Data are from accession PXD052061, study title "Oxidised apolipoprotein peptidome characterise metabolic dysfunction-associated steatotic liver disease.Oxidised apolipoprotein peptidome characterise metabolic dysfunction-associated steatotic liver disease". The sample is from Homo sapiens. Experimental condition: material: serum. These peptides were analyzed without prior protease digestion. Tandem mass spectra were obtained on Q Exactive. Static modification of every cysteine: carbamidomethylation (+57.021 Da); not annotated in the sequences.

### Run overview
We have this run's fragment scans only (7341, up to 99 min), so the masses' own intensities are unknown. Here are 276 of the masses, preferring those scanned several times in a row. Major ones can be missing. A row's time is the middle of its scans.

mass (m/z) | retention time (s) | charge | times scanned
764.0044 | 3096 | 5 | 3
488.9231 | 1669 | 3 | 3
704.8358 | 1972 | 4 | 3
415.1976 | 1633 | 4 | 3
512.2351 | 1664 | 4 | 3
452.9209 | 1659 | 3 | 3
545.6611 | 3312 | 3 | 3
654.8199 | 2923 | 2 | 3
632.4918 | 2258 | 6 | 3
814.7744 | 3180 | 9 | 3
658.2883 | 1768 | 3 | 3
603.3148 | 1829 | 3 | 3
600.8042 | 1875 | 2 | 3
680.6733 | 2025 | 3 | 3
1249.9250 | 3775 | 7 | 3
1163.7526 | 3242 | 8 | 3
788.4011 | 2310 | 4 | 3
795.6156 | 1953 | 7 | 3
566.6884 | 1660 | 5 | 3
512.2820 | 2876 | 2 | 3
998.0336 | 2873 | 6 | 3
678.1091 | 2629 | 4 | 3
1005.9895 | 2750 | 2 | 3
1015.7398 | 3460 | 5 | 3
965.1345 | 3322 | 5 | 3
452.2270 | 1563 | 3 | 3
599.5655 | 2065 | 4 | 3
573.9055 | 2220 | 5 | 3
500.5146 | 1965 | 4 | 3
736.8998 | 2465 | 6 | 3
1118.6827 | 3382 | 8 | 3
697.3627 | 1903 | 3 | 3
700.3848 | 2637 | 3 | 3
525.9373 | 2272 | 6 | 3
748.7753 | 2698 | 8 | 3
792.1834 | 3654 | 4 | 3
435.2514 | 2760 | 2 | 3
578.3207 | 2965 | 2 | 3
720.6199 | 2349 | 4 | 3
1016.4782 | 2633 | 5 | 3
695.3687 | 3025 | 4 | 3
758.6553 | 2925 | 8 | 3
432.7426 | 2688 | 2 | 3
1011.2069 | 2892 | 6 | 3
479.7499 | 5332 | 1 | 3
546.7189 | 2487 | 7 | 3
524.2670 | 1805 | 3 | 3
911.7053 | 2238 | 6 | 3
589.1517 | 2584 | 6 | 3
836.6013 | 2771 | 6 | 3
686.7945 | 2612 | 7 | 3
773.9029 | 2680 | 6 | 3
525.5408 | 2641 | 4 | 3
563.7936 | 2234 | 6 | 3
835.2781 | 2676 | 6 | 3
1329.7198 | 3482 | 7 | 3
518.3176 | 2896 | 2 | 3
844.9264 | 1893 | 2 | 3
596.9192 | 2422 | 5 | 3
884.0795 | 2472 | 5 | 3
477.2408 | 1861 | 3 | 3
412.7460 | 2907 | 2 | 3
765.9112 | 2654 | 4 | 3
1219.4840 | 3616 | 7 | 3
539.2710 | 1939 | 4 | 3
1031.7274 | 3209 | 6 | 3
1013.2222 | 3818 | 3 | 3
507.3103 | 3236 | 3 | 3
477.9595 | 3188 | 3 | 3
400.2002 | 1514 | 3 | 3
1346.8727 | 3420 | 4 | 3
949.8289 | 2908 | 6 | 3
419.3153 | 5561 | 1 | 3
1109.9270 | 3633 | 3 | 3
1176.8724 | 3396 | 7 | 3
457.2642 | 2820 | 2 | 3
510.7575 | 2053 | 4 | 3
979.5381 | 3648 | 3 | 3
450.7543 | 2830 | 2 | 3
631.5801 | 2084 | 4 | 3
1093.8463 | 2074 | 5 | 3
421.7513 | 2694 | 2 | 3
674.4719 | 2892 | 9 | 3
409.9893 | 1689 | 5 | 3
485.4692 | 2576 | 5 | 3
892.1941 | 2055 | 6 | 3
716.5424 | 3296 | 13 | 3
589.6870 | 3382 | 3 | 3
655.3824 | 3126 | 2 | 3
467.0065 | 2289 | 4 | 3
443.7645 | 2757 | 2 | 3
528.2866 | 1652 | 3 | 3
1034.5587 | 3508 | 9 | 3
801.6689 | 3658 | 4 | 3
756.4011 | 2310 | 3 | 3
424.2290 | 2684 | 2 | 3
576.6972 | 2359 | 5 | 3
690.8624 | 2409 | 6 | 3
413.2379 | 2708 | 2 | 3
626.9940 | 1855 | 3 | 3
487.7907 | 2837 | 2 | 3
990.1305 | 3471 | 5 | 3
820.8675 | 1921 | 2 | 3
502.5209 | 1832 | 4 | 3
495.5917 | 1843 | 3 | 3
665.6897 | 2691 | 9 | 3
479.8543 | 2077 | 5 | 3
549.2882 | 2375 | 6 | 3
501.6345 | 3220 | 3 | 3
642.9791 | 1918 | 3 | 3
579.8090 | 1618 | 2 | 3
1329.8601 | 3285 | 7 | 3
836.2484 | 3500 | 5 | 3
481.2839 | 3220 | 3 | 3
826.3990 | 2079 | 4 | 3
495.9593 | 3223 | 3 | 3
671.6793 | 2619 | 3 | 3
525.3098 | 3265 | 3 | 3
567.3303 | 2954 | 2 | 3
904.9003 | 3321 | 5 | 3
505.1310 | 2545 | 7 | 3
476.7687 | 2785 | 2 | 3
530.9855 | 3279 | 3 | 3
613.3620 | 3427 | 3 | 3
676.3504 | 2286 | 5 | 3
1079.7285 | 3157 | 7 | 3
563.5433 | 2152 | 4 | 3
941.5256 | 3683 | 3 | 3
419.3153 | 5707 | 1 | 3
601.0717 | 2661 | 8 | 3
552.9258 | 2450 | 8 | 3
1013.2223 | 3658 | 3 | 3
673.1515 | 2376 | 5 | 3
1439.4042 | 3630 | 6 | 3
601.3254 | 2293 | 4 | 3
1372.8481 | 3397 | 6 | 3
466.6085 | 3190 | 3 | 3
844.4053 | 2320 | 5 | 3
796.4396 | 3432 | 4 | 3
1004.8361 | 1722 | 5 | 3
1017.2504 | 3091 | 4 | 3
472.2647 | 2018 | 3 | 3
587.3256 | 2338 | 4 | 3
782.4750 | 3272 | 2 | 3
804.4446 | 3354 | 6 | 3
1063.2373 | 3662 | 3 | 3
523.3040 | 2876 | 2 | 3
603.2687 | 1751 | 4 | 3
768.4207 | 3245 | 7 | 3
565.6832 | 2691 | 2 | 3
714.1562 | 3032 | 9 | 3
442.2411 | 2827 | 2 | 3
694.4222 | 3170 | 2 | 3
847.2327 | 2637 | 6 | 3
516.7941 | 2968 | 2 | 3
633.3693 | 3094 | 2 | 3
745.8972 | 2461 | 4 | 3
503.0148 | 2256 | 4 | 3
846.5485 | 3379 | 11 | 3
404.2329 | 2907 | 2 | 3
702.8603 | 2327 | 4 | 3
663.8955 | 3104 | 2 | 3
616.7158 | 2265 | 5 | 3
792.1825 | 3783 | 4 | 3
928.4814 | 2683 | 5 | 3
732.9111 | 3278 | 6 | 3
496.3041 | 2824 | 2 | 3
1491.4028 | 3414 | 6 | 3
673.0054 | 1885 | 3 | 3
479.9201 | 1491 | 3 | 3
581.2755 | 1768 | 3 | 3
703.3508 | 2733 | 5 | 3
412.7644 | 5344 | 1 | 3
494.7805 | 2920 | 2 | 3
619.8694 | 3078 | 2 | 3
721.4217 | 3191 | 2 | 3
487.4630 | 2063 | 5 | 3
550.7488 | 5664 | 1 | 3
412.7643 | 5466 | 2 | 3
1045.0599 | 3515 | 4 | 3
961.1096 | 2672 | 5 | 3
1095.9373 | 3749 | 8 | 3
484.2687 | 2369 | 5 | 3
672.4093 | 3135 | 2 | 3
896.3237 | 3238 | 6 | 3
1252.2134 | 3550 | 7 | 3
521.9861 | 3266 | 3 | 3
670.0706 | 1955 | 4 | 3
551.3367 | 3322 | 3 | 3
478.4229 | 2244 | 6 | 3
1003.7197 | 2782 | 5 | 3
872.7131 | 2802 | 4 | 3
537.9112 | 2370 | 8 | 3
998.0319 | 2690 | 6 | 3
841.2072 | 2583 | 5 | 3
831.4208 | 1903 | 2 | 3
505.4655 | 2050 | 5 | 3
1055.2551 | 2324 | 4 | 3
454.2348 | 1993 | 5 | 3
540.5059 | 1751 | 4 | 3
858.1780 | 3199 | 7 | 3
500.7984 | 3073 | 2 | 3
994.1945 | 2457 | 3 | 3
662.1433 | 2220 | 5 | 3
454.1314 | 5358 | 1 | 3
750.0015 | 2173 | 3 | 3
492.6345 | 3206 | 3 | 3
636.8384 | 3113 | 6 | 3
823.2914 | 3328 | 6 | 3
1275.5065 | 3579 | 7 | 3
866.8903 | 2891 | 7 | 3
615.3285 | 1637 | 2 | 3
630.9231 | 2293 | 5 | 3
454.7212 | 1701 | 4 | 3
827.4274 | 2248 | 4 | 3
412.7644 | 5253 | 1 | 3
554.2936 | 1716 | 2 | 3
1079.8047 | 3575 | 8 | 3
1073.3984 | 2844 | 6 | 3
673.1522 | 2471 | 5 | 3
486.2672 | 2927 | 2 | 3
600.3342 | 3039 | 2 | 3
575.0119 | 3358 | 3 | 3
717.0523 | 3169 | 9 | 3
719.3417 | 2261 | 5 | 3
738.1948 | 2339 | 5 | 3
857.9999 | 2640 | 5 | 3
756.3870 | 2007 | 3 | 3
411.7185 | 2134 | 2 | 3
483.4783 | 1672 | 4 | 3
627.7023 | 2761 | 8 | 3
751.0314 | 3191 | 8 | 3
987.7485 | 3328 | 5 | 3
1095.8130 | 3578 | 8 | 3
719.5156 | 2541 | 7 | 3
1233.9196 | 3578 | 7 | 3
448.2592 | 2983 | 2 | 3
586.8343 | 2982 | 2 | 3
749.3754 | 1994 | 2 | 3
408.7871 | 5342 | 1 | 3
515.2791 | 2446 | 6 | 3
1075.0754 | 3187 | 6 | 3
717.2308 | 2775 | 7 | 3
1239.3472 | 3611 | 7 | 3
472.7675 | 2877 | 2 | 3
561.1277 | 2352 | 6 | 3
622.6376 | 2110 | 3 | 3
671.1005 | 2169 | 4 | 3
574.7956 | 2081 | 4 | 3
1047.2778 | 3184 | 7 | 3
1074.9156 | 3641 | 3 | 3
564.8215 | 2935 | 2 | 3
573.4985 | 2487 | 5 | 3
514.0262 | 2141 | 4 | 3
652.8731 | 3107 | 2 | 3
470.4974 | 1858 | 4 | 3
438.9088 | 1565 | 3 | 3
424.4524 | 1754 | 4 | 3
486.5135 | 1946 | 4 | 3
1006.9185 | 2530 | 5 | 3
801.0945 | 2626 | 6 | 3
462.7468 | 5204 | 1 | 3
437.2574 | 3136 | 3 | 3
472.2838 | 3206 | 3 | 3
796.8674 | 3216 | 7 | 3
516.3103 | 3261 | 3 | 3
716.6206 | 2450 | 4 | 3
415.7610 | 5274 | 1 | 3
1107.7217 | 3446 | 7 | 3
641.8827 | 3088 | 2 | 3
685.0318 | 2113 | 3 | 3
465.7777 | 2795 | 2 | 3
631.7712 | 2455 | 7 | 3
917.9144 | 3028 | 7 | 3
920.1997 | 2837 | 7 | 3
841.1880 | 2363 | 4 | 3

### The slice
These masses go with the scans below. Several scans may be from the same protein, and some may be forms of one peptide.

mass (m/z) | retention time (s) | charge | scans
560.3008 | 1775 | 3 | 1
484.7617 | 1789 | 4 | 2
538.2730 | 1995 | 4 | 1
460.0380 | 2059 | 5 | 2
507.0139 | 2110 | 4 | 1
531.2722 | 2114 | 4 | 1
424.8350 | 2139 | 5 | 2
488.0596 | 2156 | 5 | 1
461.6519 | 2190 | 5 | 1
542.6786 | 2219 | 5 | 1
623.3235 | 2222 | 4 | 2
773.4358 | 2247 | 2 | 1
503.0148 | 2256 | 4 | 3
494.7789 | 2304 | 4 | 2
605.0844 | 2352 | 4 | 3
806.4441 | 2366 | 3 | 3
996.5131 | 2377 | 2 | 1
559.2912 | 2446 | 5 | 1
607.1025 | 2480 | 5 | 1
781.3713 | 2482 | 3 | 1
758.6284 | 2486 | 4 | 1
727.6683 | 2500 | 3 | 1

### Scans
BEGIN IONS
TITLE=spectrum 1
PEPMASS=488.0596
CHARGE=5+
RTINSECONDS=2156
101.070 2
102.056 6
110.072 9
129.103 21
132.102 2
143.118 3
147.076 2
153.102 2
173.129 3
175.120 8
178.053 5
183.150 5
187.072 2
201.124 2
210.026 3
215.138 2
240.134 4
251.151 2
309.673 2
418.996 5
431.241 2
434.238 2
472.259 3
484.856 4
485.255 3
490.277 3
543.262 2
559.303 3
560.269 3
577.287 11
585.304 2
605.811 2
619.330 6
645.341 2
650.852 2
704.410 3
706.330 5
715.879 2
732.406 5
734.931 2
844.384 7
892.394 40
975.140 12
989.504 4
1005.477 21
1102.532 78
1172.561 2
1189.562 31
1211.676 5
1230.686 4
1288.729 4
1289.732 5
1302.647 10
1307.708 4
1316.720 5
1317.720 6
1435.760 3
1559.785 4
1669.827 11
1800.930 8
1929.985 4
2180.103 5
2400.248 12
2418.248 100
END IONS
Putative IDs:
1. QKLHELQEKLSPLGEEMRDR | 99%
Source protein: Apolipoprotein A-I (APOA1, P02647)
Annotated peaks: a1 (101.070), immonium E (102.056), immonium H (110.072), internal LS-CO (173.129), y1 (175.120), internal GE (187.072), internal LS (201.124), b2-NH3 (240.134), internal LH (251.151), b5-H2O++ (309.673), b4-NH3 (490.277), b9-NH3++ (559.303), y4 (577.287), y5 (706.330), y12++ (715.879), b6-NH3 (732.406), y7 (892.394), b8-NH3 (989.504), y8 (1005.477), y9 (1102.532), y10 (1189.562), b10-NH3 (1230.686), y11 (1302.647), b11-H2O (1316.720), b11-NH3 (1317.720), y13 (1559.785), y14-H2O (1669.827), y15 (1800.930), y16 (1929.985), y18 (2180.103)

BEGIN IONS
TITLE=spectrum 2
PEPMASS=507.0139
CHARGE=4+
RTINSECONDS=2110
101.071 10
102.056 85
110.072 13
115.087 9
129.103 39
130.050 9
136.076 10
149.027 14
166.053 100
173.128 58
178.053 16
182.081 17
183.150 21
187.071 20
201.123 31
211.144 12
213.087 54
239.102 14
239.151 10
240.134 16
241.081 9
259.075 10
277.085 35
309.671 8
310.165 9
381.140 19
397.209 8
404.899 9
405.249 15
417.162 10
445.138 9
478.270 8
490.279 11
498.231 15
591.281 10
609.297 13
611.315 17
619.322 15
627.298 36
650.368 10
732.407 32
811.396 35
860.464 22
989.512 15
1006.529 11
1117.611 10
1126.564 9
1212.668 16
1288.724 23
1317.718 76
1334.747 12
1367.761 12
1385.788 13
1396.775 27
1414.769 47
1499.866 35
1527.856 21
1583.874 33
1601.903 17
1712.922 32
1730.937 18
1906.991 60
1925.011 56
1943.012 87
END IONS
Putative IDs:
1. QKLHELQEKLSPLGEEM(+15.99) | 90%
Source protein: Apolipoprotein A-I (APOA1, P02647)
Annotated peaks: a1 (101.071), immonium E (102.056), immonium H (110.072), y1 (166.053), b2-H2O (239.151), b2-NH3 (240.134), y2-H2O (277.085), b5-H2O++ (309.671), b5-NH3++ (310.165), internal PLGE (397.209), y4-CH4SO (417.162), b4-NH3 (490.279), b5-NH3 (619.322), y6-CH4SO (627.298), b6-NH3 (732.407), b7-NH3 (860.464), b8-NH3 (989.512), b8 (1006.529), b9-NH3 (1117.611), b11-NH3 (1317.718), b11 (1334.747), b12-NH3 (1414.769), b13-NH3 (1527.856), b14-H2O (1583.874), b14 (1601.903), b15-H2O (1712.922), b15 (1730.937)

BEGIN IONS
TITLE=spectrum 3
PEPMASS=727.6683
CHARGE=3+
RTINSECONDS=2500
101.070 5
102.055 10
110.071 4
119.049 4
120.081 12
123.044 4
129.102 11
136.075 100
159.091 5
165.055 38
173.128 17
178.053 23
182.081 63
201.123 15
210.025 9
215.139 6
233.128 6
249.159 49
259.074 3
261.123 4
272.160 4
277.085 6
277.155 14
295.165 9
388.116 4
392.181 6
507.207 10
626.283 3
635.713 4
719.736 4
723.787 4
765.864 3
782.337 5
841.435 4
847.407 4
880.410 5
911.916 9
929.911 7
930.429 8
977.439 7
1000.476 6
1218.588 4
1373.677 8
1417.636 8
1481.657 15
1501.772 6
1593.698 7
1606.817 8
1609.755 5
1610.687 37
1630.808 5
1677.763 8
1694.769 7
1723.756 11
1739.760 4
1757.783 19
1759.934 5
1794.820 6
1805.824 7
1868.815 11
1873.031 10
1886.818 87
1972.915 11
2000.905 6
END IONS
Putative IDs:
1. YLDDFQKKWQEEM(+15.99)ELY | 90%
Source protein: Apolipoprotein A-I (APOA1, P02647)
Annotated peaks: immonium Q (101.070), immonium E (102.055), immonium F (120.081), immonium Y (136.075), immonium W (159.091), y1 (182.081), a2 (249.159), internal EM(+15.99)-H2O (259.074), internal EM(+15.99) (277.085), b2 (277.155), y2 (295.165), b3 (392.181), b4 (507.207), b6 (782.337), b13-H2O (1739.760), b13 (1757.783), b14-H2O (1868.815), b14 (1886.818), y15-NH3 (2000.905)

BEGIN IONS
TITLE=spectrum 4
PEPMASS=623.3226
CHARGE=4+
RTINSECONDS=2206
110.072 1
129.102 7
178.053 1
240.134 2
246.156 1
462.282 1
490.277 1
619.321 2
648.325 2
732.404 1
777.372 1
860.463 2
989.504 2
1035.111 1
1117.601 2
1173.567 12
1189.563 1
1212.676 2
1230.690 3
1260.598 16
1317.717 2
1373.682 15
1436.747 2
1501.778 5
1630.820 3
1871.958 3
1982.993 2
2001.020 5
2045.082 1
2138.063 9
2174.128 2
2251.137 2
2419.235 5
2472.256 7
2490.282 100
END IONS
Putative IDs:
1. (-17.03)-QKLHELQEKLSPLGEEMRDRA | 99%
Source protein: Apolipoprotein A-I (APOA1, P02647)
Annotated peaks: immonium H (110.072), b2 (240.134), y2 (246.156), a4 (462.282), b4 (490.277), b5 (619.321), y5 (648.325), b6 (732.404), y6 (777.372), b7 (860.463), b8 (989.504), b9 (1117.601), y10 (1173.567), b10-H2O (1212.676), b10 (1230.690), y11 (1260.598), b11 (1317.717), y12 (1373.682), y13 (1501.778), y14 (1630.820), y16 (1871.958), y17-H2O (1982.993), y17 (2001.020), y18 (2138.063), y19 (2251.137), parent (2490.282)

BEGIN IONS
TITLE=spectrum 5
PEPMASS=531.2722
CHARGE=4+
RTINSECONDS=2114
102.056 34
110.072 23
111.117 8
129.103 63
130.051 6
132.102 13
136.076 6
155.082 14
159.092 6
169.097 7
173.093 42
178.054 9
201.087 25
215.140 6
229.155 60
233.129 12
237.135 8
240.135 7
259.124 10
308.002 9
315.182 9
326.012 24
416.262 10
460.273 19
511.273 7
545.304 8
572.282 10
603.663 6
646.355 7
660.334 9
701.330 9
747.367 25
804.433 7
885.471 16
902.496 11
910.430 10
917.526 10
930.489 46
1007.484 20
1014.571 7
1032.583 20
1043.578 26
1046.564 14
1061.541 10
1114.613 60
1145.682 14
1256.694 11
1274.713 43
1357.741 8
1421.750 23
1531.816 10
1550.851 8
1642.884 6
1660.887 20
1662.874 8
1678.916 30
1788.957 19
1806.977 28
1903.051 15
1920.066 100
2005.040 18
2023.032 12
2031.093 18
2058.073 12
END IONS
Putative IDs:
1. KWQEEM(+15.99)ELYRQKVEPL | 99%
Source protein: Apolipoprotein A-I (APOA1, P02647)
Annotated peaks: immonium E (102.056), y1 (132.102), immonium Y (136.076), immonium W (159.092), y2 (229.155), b2 (315.182), b4 (572.282), b5 (701.330), y8-H2O (1014.571), y8 (1032.583), parent++ (1061.541), y10-H2O (1256.694), y10 (1274.713), y11 (1421.750)

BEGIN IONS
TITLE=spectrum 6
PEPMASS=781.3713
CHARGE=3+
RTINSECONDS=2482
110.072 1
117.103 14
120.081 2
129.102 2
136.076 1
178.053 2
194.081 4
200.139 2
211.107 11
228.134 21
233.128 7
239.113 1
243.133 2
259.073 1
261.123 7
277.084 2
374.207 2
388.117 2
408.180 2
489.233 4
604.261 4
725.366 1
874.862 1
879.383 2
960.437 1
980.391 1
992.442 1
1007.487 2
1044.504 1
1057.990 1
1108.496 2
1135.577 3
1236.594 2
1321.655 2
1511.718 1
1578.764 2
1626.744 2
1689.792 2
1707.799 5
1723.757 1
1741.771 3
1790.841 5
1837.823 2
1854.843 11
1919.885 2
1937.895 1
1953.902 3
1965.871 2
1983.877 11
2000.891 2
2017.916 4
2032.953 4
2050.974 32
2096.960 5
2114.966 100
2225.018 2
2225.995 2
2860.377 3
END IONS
Putative IDs:
1. VQPYLDDFQKKWQEEM(+15.99)EL | 99%
Source protein: Apolipoprotein A-I (APOA1, P02647)
Annotated peaks: immonium F (120.081), immonium Y (136.076), a2 (200.139), b2-NH3 (211.107), b2 (228.134), internal PY-CO (233.128), y2-H2O (243.133), internal EM(+15.99)-H2O (259.073), internal PY (261.123), internal EM(+15.99) (277.084), internal PYL (374.207), y3 (408.180), internal PYLD (489.233), internal PYLDD (604.261), b8-H2O (960.437), y8-CH4SO (1044.504), y16++ (1057.990), y8 (1108.496), y9 (1236.594), y11 (1511.718), y12 (1626.744), y13-H2O (1723.757), y13 (1741.771), y14-NH3 (1837.823), y14 (1854.843), y15-NH3 (2000.891), y15 (2017.916), y16-CH4SO (2050.974), y16-H2O (2096.960), y16 (2114.966), y17-H2O (2225.018), y17-NH3 (2225.995)

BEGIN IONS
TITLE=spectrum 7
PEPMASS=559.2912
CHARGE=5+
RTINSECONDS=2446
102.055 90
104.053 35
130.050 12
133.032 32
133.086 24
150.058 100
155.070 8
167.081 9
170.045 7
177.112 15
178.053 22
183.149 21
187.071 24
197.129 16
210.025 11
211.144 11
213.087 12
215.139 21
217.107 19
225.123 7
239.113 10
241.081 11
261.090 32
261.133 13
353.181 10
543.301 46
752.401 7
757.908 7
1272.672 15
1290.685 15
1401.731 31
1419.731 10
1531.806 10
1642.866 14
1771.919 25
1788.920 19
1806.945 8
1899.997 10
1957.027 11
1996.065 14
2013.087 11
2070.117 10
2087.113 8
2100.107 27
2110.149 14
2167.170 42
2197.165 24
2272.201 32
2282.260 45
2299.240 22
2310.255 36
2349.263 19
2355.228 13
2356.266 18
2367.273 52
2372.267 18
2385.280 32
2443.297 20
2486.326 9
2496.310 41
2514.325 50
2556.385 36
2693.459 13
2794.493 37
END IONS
Putative IDs:
1. ELQEGARQKLHELQEKLSPLGEEM | 60%
Source protein: Apolipoprotein A-I (APOA1, P02647), if the peptide is right
Annotated peaks: a1 (102.055), immonium M (104.053), y1 (150.058), internal PL-CO (183.149), internal EG (187.071), internal PL (211.144), a2 (215.139), b2-H2O (225.123), y2-H2O (261.090), b3-H2O (353.181), b13-H2O++ (757.908), b11-H2O (1272.672), b11 (1290.685), b12-H2O (1401.731), b12 (1419.731), b14-H2O (1642.866), b15-H2O (1771.919), b16-H2O (1899.997), b17-H2O (2013.087), b18-H2O (2100.107), b19-H2O (2197.165), b20-H2O (2310.255), b21-H2O (2367.273), b21 (2385.280), a22 (2486.326), b22-H2O (2496.310), b22 (2514.325)

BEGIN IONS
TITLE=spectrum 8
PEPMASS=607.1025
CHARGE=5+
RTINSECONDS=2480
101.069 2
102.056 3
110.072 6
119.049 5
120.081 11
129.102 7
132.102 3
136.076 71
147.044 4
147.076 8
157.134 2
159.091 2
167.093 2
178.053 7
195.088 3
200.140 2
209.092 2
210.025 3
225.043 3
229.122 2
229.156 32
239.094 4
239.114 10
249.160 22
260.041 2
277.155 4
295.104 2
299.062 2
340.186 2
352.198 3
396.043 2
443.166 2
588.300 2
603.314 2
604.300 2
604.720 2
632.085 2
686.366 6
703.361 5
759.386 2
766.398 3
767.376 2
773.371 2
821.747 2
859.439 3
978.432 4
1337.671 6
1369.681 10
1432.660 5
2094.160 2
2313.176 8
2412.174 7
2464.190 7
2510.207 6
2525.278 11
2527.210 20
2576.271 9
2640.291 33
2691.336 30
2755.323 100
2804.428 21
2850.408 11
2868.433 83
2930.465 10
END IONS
Putative IDs:
1. YLDDFQKKWQEEM(+15.99)ELYRQKVEPL | 90%
Source protein: Apolipoprotein A-I (APOA1, P02647)
Annotated peaks: immonium E (102.056), immonium F (120.081), y1 (132.102), immonium Y (136.076), immonium W (159.091), y2 (229.156), a2 (249.160), b2 (277.155), y3-H2O (340.186), b9-NH3++ (604.300), y12-NH3++ (767.376), b20++ (1337.671), y21-NH3++ (1369.681), y19 (2525.278), y20 (2640.291), y21-CH4SO (2691.336), y21 (2755.323), y22-CH4SO (2804.428), y22-H2O (2850.408), y22 (2868.433)

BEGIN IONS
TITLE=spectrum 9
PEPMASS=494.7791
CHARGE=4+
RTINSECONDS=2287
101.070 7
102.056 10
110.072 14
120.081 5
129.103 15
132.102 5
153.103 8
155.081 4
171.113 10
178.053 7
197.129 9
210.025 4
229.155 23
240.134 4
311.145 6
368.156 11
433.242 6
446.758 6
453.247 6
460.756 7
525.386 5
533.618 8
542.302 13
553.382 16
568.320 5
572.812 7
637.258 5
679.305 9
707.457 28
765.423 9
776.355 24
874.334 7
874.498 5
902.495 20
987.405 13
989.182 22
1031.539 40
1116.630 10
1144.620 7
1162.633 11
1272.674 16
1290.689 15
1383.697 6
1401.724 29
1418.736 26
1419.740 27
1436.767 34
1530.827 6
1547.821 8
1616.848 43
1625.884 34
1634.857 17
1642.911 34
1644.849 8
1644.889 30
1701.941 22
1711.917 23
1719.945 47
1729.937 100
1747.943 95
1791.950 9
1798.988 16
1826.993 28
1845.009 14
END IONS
Putative IDs:
1. EGARQKLHELQEKLSPL | 90%
Source protein: Apolipoprotein A-I (APOA1, P02647)
Annotated peaks: immonium Q (101.070), a1 (102.056), immonium H (110.072), y1 (132.102), y2 (229.155), b8++ (460.756), b10-H2O++ (572.812), b8-H2O (902.495), b9-H2O (1031.539), b10-H2O (1144.620), b10 (1162.633), b11-H2O (1272.674), b11 (1290.689), b12-H2O (1401.724), b12 (1419.740), b13 (1547.821), b14-H2O (1642.911), a15 (1719.945), b15-H2O (1729.937), b15 (1747.943), b16-H2O (1826.993), b16 (1845.009)

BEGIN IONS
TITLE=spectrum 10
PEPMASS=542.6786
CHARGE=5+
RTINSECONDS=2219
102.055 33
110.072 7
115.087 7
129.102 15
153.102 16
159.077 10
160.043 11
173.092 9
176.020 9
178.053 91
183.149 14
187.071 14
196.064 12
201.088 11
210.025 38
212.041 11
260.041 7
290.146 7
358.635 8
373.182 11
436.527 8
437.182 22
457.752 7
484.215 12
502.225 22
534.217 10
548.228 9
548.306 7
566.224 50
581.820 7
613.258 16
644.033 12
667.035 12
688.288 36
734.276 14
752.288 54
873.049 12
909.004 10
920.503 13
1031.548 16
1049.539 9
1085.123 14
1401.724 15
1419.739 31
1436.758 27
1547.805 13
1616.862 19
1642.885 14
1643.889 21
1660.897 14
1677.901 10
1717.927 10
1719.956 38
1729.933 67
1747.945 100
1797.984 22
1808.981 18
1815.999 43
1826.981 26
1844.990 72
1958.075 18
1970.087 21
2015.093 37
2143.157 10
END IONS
Against scan 9, the neutral mass is about 733.27 Da heavier. Recurring here: scan 9's b12, b13, b15 and b16.
Putative IDs:
1. EGARQKLHELQEKLSPLGEEM(+15.99)RD | 99%
Source protein: Apolipoprotein A-I (APOA1, P02647)
Annotated peaks: a1 (102.055), immonium H (110.072), a2 (159.077), b2 (187.071), y2 (290.146), y3-CH4SO (373.182), y3 (437.182), y4-CH4SO (502.225), y4 (566.224), b10++ (581.820), y6-CH4SO (688.288), y6-H2O (734.276), y6 (752.288), b8 (920.503), b9-H2O (1031.548), b9 (1049.539), b12-H2O (1401.724), b12 (1419.739), b13 (1547.805), b14-H2O (1642.885), b14-NH3 (1643.889), b14 (1660.897), a15 (1719.956), b15-H2O (1729.933), b15 (1747.945), b16-H2O (1826.981), b16 (1844.990), b17 (1958.075), b18 (2015.093)

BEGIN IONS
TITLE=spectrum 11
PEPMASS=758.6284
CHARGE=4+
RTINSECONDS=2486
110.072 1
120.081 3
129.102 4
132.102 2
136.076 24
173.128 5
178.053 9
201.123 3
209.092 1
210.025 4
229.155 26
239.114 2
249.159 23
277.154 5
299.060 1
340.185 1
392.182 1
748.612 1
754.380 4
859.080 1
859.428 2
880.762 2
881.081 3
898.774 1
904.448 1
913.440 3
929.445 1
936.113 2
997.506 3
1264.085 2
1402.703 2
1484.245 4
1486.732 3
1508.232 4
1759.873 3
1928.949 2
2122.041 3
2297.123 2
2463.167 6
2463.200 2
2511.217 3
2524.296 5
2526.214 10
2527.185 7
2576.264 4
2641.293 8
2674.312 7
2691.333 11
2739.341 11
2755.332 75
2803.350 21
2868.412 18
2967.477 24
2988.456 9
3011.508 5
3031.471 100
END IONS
The same neutral mass as scan 8, in a different charge state and at about the same time. Shared peaks include that scan's b2, y1, y2, y21 and y22.
Putative IDs:
1. YLDDFQKKWQEEM(+15.99)ELYRQKVEPL | 90%
Source protein: Apolipoprotein A-I (APOA1, P02647)
Annotated peaks: immonium F (120.081), y1 (132.102), immonium Y (136.076), y2 (229.155), a2 (249.159), b2 (277.154), y3-H2O (340.185), b3 (392.182), parent-NH3++++ (754.380), b19+++ (859.080), y14++ (904.448), y16 (2122.041), b19-CH4SO (2511.217), b20 (2674.312), y21-CH4SO (2691.333), b21-CH4SO (2739.341), y21 (2755.332), b21 (2803.350), y22 (2868.412), parent (3031.471)

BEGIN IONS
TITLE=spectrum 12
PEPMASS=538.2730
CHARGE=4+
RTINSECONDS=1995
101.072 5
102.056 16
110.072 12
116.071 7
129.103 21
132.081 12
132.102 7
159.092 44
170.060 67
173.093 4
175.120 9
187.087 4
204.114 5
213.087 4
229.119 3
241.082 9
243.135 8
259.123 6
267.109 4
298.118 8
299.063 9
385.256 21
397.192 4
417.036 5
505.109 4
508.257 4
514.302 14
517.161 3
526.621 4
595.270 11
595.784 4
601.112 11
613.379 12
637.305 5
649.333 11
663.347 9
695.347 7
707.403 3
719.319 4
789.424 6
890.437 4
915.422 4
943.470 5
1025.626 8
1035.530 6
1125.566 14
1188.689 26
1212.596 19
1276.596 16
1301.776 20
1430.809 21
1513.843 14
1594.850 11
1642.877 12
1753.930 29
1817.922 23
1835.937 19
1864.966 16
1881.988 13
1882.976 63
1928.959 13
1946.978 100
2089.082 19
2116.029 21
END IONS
Putative IDs:
1. WQEEM(+15.99)ELYRQKVEPLR | 99%
Source protein: Apolipoprotein A-I (APOA1, P02647)
Annotated peaks: immonium Q (101.072), immonium E (102.056), immonium W (159.092), y1 (175.120), b2-NH3 (298.118), y3 (385.256), y4 (514.302), y12+++ (526.621), y5 (613.379), y11-NH3++ (707.403), y12++ (789.424), y8 (1025.626), y9 (1188.689), y10 (1301.776), y11 (1430.809), y14-H2O (1817.922), y14 (1835.937), y15-NH3 (1946.978)

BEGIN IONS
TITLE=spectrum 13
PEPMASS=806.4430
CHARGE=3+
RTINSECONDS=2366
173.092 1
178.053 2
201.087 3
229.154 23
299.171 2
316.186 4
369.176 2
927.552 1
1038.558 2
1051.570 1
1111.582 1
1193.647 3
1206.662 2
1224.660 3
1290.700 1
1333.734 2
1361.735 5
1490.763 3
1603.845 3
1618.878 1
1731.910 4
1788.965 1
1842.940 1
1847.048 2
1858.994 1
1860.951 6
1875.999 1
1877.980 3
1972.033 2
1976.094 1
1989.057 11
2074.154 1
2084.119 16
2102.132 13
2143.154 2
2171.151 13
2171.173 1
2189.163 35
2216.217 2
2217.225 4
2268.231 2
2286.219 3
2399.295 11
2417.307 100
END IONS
Compared with scan 9, the neutral mass is about 441.22 Da heavier. The peaks in common include that scan's y2. Shifted by that mass: that scan's b10 to 1603.845 (b14 here), b11 to 1731.910 (b15 here), b12 to 1860.951 (b16 here), b13 to 1989.057 (b17 here), b15 to 2189.163 (b19 here).
Putative IDs:
1. AELQEGARQKLHELQEKLSPL | 99%
Source protein: Apolipoprotein A-I (APOA1, P02647)
Annotated peaks: a2 (173.092), b2 (201.087), y2 (229.154), y3 (316.186), y8 (927.552), b18++ (1051.570), b10 (1111.582), y10 (1193.647), b11-H2O (1206.662), b11 (1224.660), a12 (1333.734), b12 (1361.735), b13 (1490.763), b14 (1603.845), b15 (1731.910), b16-H2O (1842.940), y16 (1847.048), b16 (1860.951), b17-NH3 (1972.033), y17 (1976.094), b17 (1989.057), b18-H2O (2084.119), b18 (2102.132), b19-H2O (2171.151), b19 (2189.163), y19 (2217.225), b20 (2286.219), parent (2417.307)

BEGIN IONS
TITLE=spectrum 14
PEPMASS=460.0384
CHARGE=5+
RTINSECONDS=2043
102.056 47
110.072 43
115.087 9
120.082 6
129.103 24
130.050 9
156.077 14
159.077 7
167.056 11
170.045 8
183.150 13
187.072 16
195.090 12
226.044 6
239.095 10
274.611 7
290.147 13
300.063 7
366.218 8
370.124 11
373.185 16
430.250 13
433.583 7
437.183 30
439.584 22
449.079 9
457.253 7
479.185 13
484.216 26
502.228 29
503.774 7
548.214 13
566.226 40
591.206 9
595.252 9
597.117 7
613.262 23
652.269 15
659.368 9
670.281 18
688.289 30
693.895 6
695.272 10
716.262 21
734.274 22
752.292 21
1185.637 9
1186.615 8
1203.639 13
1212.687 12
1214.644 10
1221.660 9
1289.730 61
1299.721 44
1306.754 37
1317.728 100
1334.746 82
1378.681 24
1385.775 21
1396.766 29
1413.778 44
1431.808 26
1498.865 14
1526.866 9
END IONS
Against scan 10, this peptide measures about 413.20 Da lighter. The peaks in common include scan 10's y2, y3, y4 and y6. Shifted by that mass: that scan's b15 to 1334.746 (b11 here), b16 to 1431.808 (b12 here).
Putative IDs:
1. QKLHELQEKLSPLGEEM(+15.99)RD | 90%
Source protein: Apolipoprotein A-I (APOA1, P02647)
Annotated peaks: immonium E (102.056), immonium H (110.072), y4-H2O++ (274.611), y2 (290.147), b6-H2O++ (366.218), y3-CH4SO (373.185), b7-H2O++ (430.250), y3 (437.183), y4-CH4SO (502.228), b8++ (503.774), y4-H2O (548.214), y4 (566.226), b11-NH3++ (659.368), y6-CH4SO (688.289), y5 (695.272), y6-H2O (734.274), y6 (752.292), a11 (1306.754), b11-NH3 (1317.728), b11 (1334.746), b12-H2O (1413.778), b12 (1431.808), b13-H2O (1526.866)

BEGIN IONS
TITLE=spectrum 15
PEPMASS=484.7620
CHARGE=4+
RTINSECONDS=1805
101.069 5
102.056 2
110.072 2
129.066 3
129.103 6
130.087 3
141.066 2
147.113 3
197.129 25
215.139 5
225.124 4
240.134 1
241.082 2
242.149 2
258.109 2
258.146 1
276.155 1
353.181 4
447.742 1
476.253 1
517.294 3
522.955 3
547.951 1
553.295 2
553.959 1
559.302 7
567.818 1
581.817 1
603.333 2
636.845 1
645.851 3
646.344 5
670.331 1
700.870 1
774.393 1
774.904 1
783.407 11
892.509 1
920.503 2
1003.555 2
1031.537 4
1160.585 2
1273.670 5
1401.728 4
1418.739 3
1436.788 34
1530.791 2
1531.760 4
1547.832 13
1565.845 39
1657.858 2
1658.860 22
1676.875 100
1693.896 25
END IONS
Putative IDs:
1. ELQEGARQKLHELQEK | 99%
Source protein: Apolipoprotein A-I (APOA1, P02647)
Annotated peaks: immonium Q (101.069), a1 (102.056), immonium H (110.072), internal GA (129.066), y1-H2O (129.103), y1-NH3 (130.087), y1 (147.113), a2 (215.139), b2-H2O (225.124), internal LQ (242.149), internal QE (258.109), y2-H2O (258.146), y2 (276.155), b3-H2O (353.181), y4 (517.294), y9-H2O++ (567.818), b11-H2O++ (636.845), b11++ (645.851), y5 (646.344), y13-NH3++ (774.904), y6 (783.407), b11-NH3 (1273.670), b12-H2O (1401.728), y12 (1436.788), y13-H2O (1547.832), y13 (1565.845), y14-NH3 (1676.875), y14 (1693.896)

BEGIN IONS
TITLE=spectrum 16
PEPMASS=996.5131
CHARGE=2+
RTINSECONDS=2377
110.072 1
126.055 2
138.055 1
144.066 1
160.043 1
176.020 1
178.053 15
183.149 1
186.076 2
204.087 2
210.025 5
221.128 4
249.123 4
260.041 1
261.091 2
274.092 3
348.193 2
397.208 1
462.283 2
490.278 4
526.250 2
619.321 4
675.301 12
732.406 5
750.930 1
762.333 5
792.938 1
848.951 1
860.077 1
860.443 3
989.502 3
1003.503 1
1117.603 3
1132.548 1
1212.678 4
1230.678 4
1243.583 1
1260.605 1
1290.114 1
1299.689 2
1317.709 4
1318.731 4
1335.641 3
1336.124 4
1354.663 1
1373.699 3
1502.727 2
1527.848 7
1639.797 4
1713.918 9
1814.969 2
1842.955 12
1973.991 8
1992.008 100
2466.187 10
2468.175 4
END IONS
Relative to scan 4, this peptide measures about 498.25 Da lighter. Recurring here: that scan's b4, b5, b6, b8, b9, b10 and b11. Moved by the same mass: scan 4's y11 to 762.333 (y7 here), y14 to 1132.548 (y10 here), y16 to 1373.699 (y12 here), y18 to 1639.797 (y14 here).
Putative IDs:
1. (-17.03)-QKLHELQEKLSPLGEEM | 99%
Source protein: Apolipoprotein A-I (APOA1, P02647)
Annotated peaks: immonium H (110.072), y2-H2O (261.091), internal PLGE (397.208), a4 (462.283), b4 (490.278), internal PLGEE (526.250), b5 (619.321), y6 (675.301), b6 (732.406), y7 (762.333), b14++ (792.938), b15-NH3++ (848.951), b8 (989.502), y9 (1003.503), b9 (1117.603), y10 (1132.548), b10-H2O (1212.678), b10 (1230.678), y11-NH3 (1243.583), y11 (1260.605), b11-H2O (1299.689), b11 (1317.709), y12 (1373.699), y13 (1502.727), b13 (1527.848), y14 (1639.797), b15 (1713.918), a16 (1814.969), b16 (1842.955), parent (1992.008)

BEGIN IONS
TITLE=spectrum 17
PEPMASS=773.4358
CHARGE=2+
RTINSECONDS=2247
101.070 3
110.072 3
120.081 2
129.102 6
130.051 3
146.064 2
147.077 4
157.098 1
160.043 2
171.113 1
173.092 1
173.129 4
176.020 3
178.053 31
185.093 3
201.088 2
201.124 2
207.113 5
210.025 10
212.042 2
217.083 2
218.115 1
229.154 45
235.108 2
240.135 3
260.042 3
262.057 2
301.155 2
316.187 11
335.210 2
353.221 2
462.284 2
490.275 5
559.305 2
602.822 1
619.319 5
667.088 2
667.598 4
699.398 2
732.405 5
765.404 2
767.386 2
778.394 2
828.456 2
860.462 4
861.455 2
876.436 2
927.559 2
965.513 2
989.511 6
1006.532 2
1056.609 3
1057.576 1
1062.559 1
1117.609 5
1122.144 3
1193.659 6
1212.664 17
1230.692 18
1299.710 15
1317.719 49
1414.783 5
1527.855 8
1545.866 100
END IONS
Against scan 16, this peptide measures about 446.15 Da lighter. Shared peaks include scan 16's b4, b5, b6, b8, b9, b10 and b11. Moved by the same mass: scan 16's y7 to 316.187 (y3 here), y12 to 927.559 (y8 here), y14 to 1193.659 (y10 here).
Putative IDs:
1. (-17.03)-QKLHELQEKLSPL | 99%
Source protein: Apolipoprotein A-I (APOA1, P02647)
Annotated peaks: immonium Q (101.070), immonium H (110.072), internal SP-CO (157.098), internal LS-CO (173.129), internal SP (185.093), internal LS (201.124), y2 (229.154), b2 (240.135), y3 (316.187), b3-H2O (335.210), b3 (353.221), a4 (462.284), b4 (490.275), b9++ (559.305), b5 (619.319), b6 (732.405), b7 (860.462), y8 (927.559), b8 (989.511), y9 (1056.609), b9 (1117.609), y10 (1193.659), b10-H2O (1212.664), b10 (1230.692), b11-H2O (1299.710), b11 (1317.719), b12 (1414.783), parent (1545.866)

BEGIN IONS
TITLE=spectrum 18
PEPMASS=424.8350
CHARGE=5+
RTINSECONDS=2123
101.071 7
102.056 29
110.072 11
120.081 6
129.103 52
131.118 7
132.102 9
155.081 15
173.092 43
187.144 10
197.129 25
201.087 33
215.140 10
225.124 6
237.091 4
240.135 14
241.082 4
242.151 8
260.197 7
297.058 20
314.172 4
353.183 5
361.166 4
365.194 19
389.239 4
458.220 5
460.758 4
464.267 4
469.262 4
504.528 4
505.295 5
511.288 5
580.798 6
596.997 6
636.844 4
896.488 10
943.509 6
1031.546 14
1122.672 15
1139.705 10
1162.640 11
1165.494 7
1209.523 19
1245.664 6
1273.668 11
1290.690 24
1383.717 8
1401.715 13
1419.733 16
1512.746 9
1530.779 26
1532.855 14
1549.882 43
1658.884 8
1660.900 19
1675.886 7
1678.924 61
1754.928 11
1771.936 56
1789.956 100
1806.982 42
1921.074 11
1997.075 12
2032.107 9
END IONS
Compared with scan 13, the neutral mass is about 297.17 Da lighter. Shared peaks include that scan's b2. Shifted by that mass: scan 13's y10 to 896.488 (y7 here), y16 to 1549.882 (y13 here), y17 to 1678.924 (y14 here).
Putative IDs:
1. AELQEGARQKLHELQEKL | 99%
Source protein: Apolipoprotein A-I (APOA1, P02647)
Annotated peaks: immonium Q (101.071), immonium E (102.056), immonium H (110.072), y1 (132.102), a2 (173.092), b2 (201.087), internal LQ (242.151), y2 (260.197), b3 (314.172), y3 (389.239), y7 (896.488), y13-NH3 (1532.855), y13 (1549.882), y14-H2O (1660.900), y14 (1678.924), y15-NH3 (1789.956), y15 (1806.982)

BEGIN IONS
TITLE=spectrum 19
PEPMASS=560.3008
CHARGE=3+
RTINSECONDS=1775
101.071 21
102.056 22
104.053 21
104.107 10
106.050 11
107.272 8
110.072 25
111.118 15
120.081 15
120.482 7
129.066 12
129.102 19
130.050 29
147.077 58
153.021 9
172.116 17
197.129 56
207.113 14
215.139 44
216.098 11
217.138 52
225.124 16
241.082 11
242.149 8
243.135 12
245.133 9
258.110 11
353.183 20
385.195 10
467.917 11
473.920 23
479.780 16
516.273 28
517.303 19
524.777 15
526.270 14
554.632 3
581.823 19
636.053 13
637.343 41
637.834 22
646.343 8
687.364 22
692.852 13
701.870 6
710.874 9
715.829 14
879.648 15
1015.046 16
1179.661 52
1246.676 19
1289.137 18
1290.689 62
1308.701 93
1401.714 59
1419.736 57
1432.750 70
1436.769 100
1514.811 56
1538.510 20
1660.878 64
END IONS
Compared with scan 15, this peptide measures about 257.14 Da lighter. Moved by the same mass: scan 15's y6 to 526.270 (y4 here), y12 to 1179.661 (y10 here), y13 to 1308.701 (y11 here), y14 to 1436.769 (y12 here).
Putative IDs:
1. ELQEGARQKLHELQ | 98%
Source protein: Apolipoprotein A-I (APOA1, P02647)
Annotated peaks: immonium Q (101.071), a1 (102.056), immonium H (110.072), y1-H2O (129.066), y1-NH3 (130.050), y1 (147.077), a2 (215.139), b2-H2O (225.124), y2-H2O (242.149), b2 (243.135), internal QE (258.110), b3-H2O (353.183), y8-H2O++ (517.303), y4 (526.270), parent-NH3+++ (554.632), y10-NH3++ (581.823), b11-NH3++ (637.343), y11-NH3++ (646.343), b12-NH3++ (701.870), y10 (1179.661), b11 (1290.689), y11 (1308.701), b12-H2O (1401.714), b12 (1419.736), y12 (1436.769), b13-H2O (1514.811)

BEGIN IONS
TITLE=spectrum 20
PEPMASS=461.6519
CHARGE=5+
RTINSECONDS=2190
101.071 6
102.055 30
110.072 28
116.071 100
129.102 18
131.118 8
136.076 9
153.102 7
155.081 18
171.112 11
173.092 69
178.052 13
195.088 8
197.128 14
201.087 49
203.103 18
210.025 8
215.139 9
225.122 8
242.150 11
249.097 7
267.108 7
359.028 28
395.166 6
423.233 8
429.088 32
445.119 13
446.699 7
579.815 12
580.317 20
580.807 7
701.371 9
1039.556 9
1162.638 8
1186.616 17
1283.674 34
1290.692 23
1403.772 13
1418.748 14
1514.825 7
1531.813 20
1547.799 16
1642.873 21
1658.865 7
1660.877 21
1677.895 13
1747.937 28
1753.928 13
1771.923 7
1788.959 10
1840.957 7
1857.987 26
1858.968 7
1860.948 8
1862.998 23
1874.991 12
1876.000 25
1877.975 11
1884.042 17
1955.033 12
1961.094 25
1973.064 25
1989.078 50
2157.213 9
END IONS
Relative to scan 13, the neutral mass is about 113.08 Da lighter. The peaks in common include that scan's b2, b16 and b17. Moved by the same mass: that scan's y2 to 116.071 (y1 here), y3 to 203.103 (y2 here), y17 to 1862.998 (y16 here).
Putative IDs:
1. AELQEGARQKLHELQEKLSP | 90%
Source protein: Apolipoprotein A-I (APOA1, P02647)
Annotated peaks: immonium Q (101.071), immonium E (102.055), immonium H (110.072), y1 (116.071), a2 (173.092), b2 (201.087), y2 (203.103), y6 (701.371), b16 (1860.948), y16 (1862.998), y17-H2O (1973.064), b17 (1989.078)

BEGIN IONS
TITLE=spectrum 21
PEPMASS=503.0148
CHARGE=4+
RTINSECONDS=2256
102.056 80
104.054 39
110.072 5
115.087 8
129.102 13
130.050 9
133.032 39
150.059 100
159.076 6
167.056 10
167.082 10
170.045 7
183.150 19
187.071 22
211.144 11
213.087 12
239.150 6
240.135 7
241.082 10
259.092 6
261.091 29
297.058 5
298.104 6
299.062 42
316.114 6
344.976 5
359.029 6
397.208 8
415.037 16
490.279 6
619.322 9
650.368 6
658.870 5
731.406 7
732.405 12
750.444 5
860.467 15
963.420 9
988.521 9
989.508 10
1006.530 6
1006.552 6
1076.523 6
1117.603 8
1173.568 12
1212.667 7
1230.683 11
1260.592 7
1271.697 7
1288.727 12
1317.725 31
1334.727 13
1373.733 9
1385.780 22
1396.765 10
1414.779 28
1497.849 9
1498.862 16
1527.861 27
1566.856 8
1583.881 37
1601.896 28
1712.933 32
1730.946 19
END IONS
Relative to scan 2, the neutral mass is about 16.00 Da lighter. Recurring here: scan 2's b8, b11, b14 and b15. Moved by the same mass: scan 2's y1 to 150.059.
Putative IDs:
1. QKLHELQEKLSPLGEEM | 90%
Source protein: Apolipoprotein A-I (APOA1, P02647)
Annotated peaks: immonium E (102.056), immonium M (104.054), immonium H (110.072), y1 (150.059), internal GE-CO (159.076), internal PL-CO (183.150), internal GE (187.071), internal PL (211.144), b2-H2O (239.150), b2-NH3 (240.135), internal EE-H2O (241.082), internal EE (259.092), y2-H2O (261.091), internal GEE-H2O (298.104), internal GEE (316.114), internal PLGE (397.208), b4-NH3 (490.279), b5-NH3 (619.322), b11-H2O++ (658.870), b6-H2O (731.406), b6-NH3 (732.405), b7-NH3 (860.467), b8-H2O (988.521), b8-NH3 (989.508), b8 (1006.530), b9-NH3 (1117.603), b10-NH3 (1230.683), y11 (1260.592), b11-NH3 (1317.725), b11 (1334.727), b12-NH3 (1414.779), b13-NH3 (1527.861), b14-H2O (1583.881), b14 (1601.896), b15-H2O (1712.933), b15 (1730.946)

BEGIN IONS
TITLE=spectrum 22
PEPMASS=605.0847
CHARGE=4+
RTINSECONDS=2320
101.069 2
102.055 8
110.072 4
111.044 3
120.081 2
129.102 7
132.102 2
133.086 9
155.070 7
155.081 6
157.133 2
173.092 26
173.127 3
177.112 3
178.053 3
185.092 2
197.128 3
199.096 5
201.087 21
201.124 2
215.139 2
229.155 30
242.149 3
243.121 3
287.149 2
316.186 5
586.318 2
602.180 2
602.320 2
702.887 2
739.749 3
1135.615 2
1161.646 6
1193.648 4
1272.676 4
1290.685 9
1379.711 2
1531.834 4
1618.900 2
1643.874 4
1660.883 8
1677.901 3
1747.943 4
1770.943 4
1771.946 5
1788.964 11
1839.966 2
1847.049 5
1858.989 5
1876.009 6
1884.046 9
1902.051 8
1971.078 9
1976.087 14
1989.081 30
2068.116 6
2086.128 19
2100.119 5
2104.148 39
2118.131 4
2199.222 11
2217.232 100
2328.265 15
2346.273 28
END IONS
The same neutral mass as scan 13, at another charge. Shared peaks include scan 13's b2, y2, y3, y10, y16, y17 and y19.
Putative IDs:
1. AELQEGARQKLHELQEKLSPL | 99%
Source protein: Apolipoprotein A-I (APOA1, P02647)
Annotated peaks: immonium Q (101.069), immonium E (102.055), immonium H (110.072), y1 (132.102), a2 (173.092), internal LS-CO (173.127), internal SP (185.092), b2 (201.087), internal LS (201.124), y2 (229.155), internal LQ (242.149), y3 (316.186), y19+++ (739.749), y10 (1193.648), y16 (1847.049), y17 (1976.087), y18-H2O (2086.128), y18 (2104.148), y19-H2O (2199.222), y19 (2217.232), y20-H2O (2328.265), y20 (2346.273)

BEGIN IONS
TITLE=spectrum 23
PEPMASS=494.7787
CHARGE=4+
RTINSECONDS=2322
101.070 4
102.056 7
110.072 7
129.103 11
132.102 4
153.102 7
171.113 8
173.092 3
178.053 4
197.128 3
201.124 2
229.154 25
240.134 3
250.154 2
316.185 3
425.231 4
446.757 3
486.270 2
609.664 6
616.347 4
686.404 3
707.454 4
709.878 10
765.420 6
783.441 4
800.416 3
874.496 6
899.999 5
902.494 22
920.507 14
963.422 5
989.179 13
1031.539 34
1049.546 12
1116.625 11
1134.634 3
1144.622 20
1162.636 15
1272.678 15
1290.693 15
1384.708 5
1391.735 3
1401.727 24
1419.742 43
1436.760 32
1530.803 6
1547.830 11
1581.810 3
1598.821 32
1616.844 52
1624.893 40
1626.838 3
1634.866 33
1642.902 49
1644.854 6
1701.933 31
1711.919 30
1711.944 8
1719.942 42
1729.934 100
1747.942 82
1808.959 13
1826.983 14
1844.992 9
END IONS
The same precursor as scan 9. Recurring here: scan 9's b10, b11, b12, b13, b15, b16, y1 and y2.
Putative IDs:
1. EGARQKLHELQEKLSPL | 99%
Source protein: Apolipoprotein A-I (APOA1, P02647)
Annotated peaks: immonium Q (101.070), a1 (102.056), immonium H (110.072), y1 (132.102), internal LS (201.124), y2 (229.154), y3 (316.185), y16+++ (616.347), y6 (686.404), b13-H2O++ (765.420), b7 (783.441), b8-H2O (902.494), b8 (920.507), b9-H2O (1031.539), b9 (1049.546), a10 (1134.634), b10-H2O (1144.622), b10 (1162.636), b11-H2O (1272.678), b11 (1290.693), a12 (1391.735), b12-H2O (1401.727), b12 (1419.742), b13-NH3 (1530.803), b13 (1547.830), b14-H2O (1642.902), a15 (1719.942), b15-H2O (1729.934), b15 (1747.942), b16-H2O (1826.983), b16 (1844.992)

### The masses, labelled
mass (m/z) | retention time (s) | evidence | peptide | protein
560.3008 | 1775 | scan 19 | ELQEGARQKLHELQ | APOA1
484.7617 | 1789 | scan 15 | ELQEGARQKLHELQEK | APOA1
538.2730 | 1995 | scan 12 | WQEEM(+15.99)ELYRQKVEPLR | APOA1
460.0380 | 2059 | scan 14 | QKLHELQEKLSPLGEEM(+15.99)RD | APOA1
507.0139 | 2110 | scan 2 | QKLHELQEKLSPLGEEM(+15.99) | APOA1
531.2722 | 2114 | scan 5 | KWQEEM(+15.99)ELYRQKVEPL | APOA1
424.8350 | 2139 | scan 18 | AELQEGARQKLHELQEKL | APOA1
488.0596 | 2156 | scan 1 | QKLHELQEKLSPLGEEMRDR | APOA1
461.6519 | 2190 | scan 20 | AELQEGARQKLHELQEKLSP | APOA1
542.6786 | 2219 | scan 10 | EGARQKLHELQEKLSPLGEEM(+15.99)RD | APOA1
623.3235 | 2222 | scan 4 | (-17.03)-QKLHELQEKLSPLGEEMRDRA | APOA1
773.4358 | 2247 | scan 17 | (-17.03)-QKLHELQEKLSPL | APOA1
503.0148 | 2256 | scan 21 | QKLHELQEKLSPLGEEM | APOA1
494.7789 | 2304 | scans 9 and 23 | EGARQKLHELQEKLSPL | APOA1
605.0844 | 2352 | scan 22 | AELQEGARQKLHELQEKLSPL | APOA1
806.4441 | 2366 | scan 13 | AELQEGARQKLHELQEKLSPL | APOA1
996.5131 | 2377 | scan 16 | (-17.03)-QKLHELQEKLSPLGEEM | APOA1
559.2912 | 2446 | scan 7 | ELQEGARQKLHELQEKLSPLGEEM (uncertain) | APOA1, if the peptide is right
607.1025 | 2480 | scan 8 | YLDDFQKKWQEEM(+15.99)ELYRQKVEPL | APOA1
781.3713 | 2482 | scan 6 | VQPYLDDFQKKWQEEM(+15.99)EL | APOA1
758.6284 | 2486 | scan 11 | YLDDFQKKWQEEM(+15.99)ELYRQKVEPL | APOA1
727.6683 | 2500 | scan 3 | YLDDFQKKWQEEM(+15.99)ELY | APOA1

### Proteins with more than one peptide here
- Scans 1, 2, 3, 4, 5, 6, 8, 9, 10, 11, 12, 13, 14, 15, 16, 17, 18, 19, 20, 21, 22 and 23: 17 peptides of Apolipoprotein A-I (APOA1, P02647). These scans cover residues 121-176 of its 267 residues. Scan 7 may belong here too.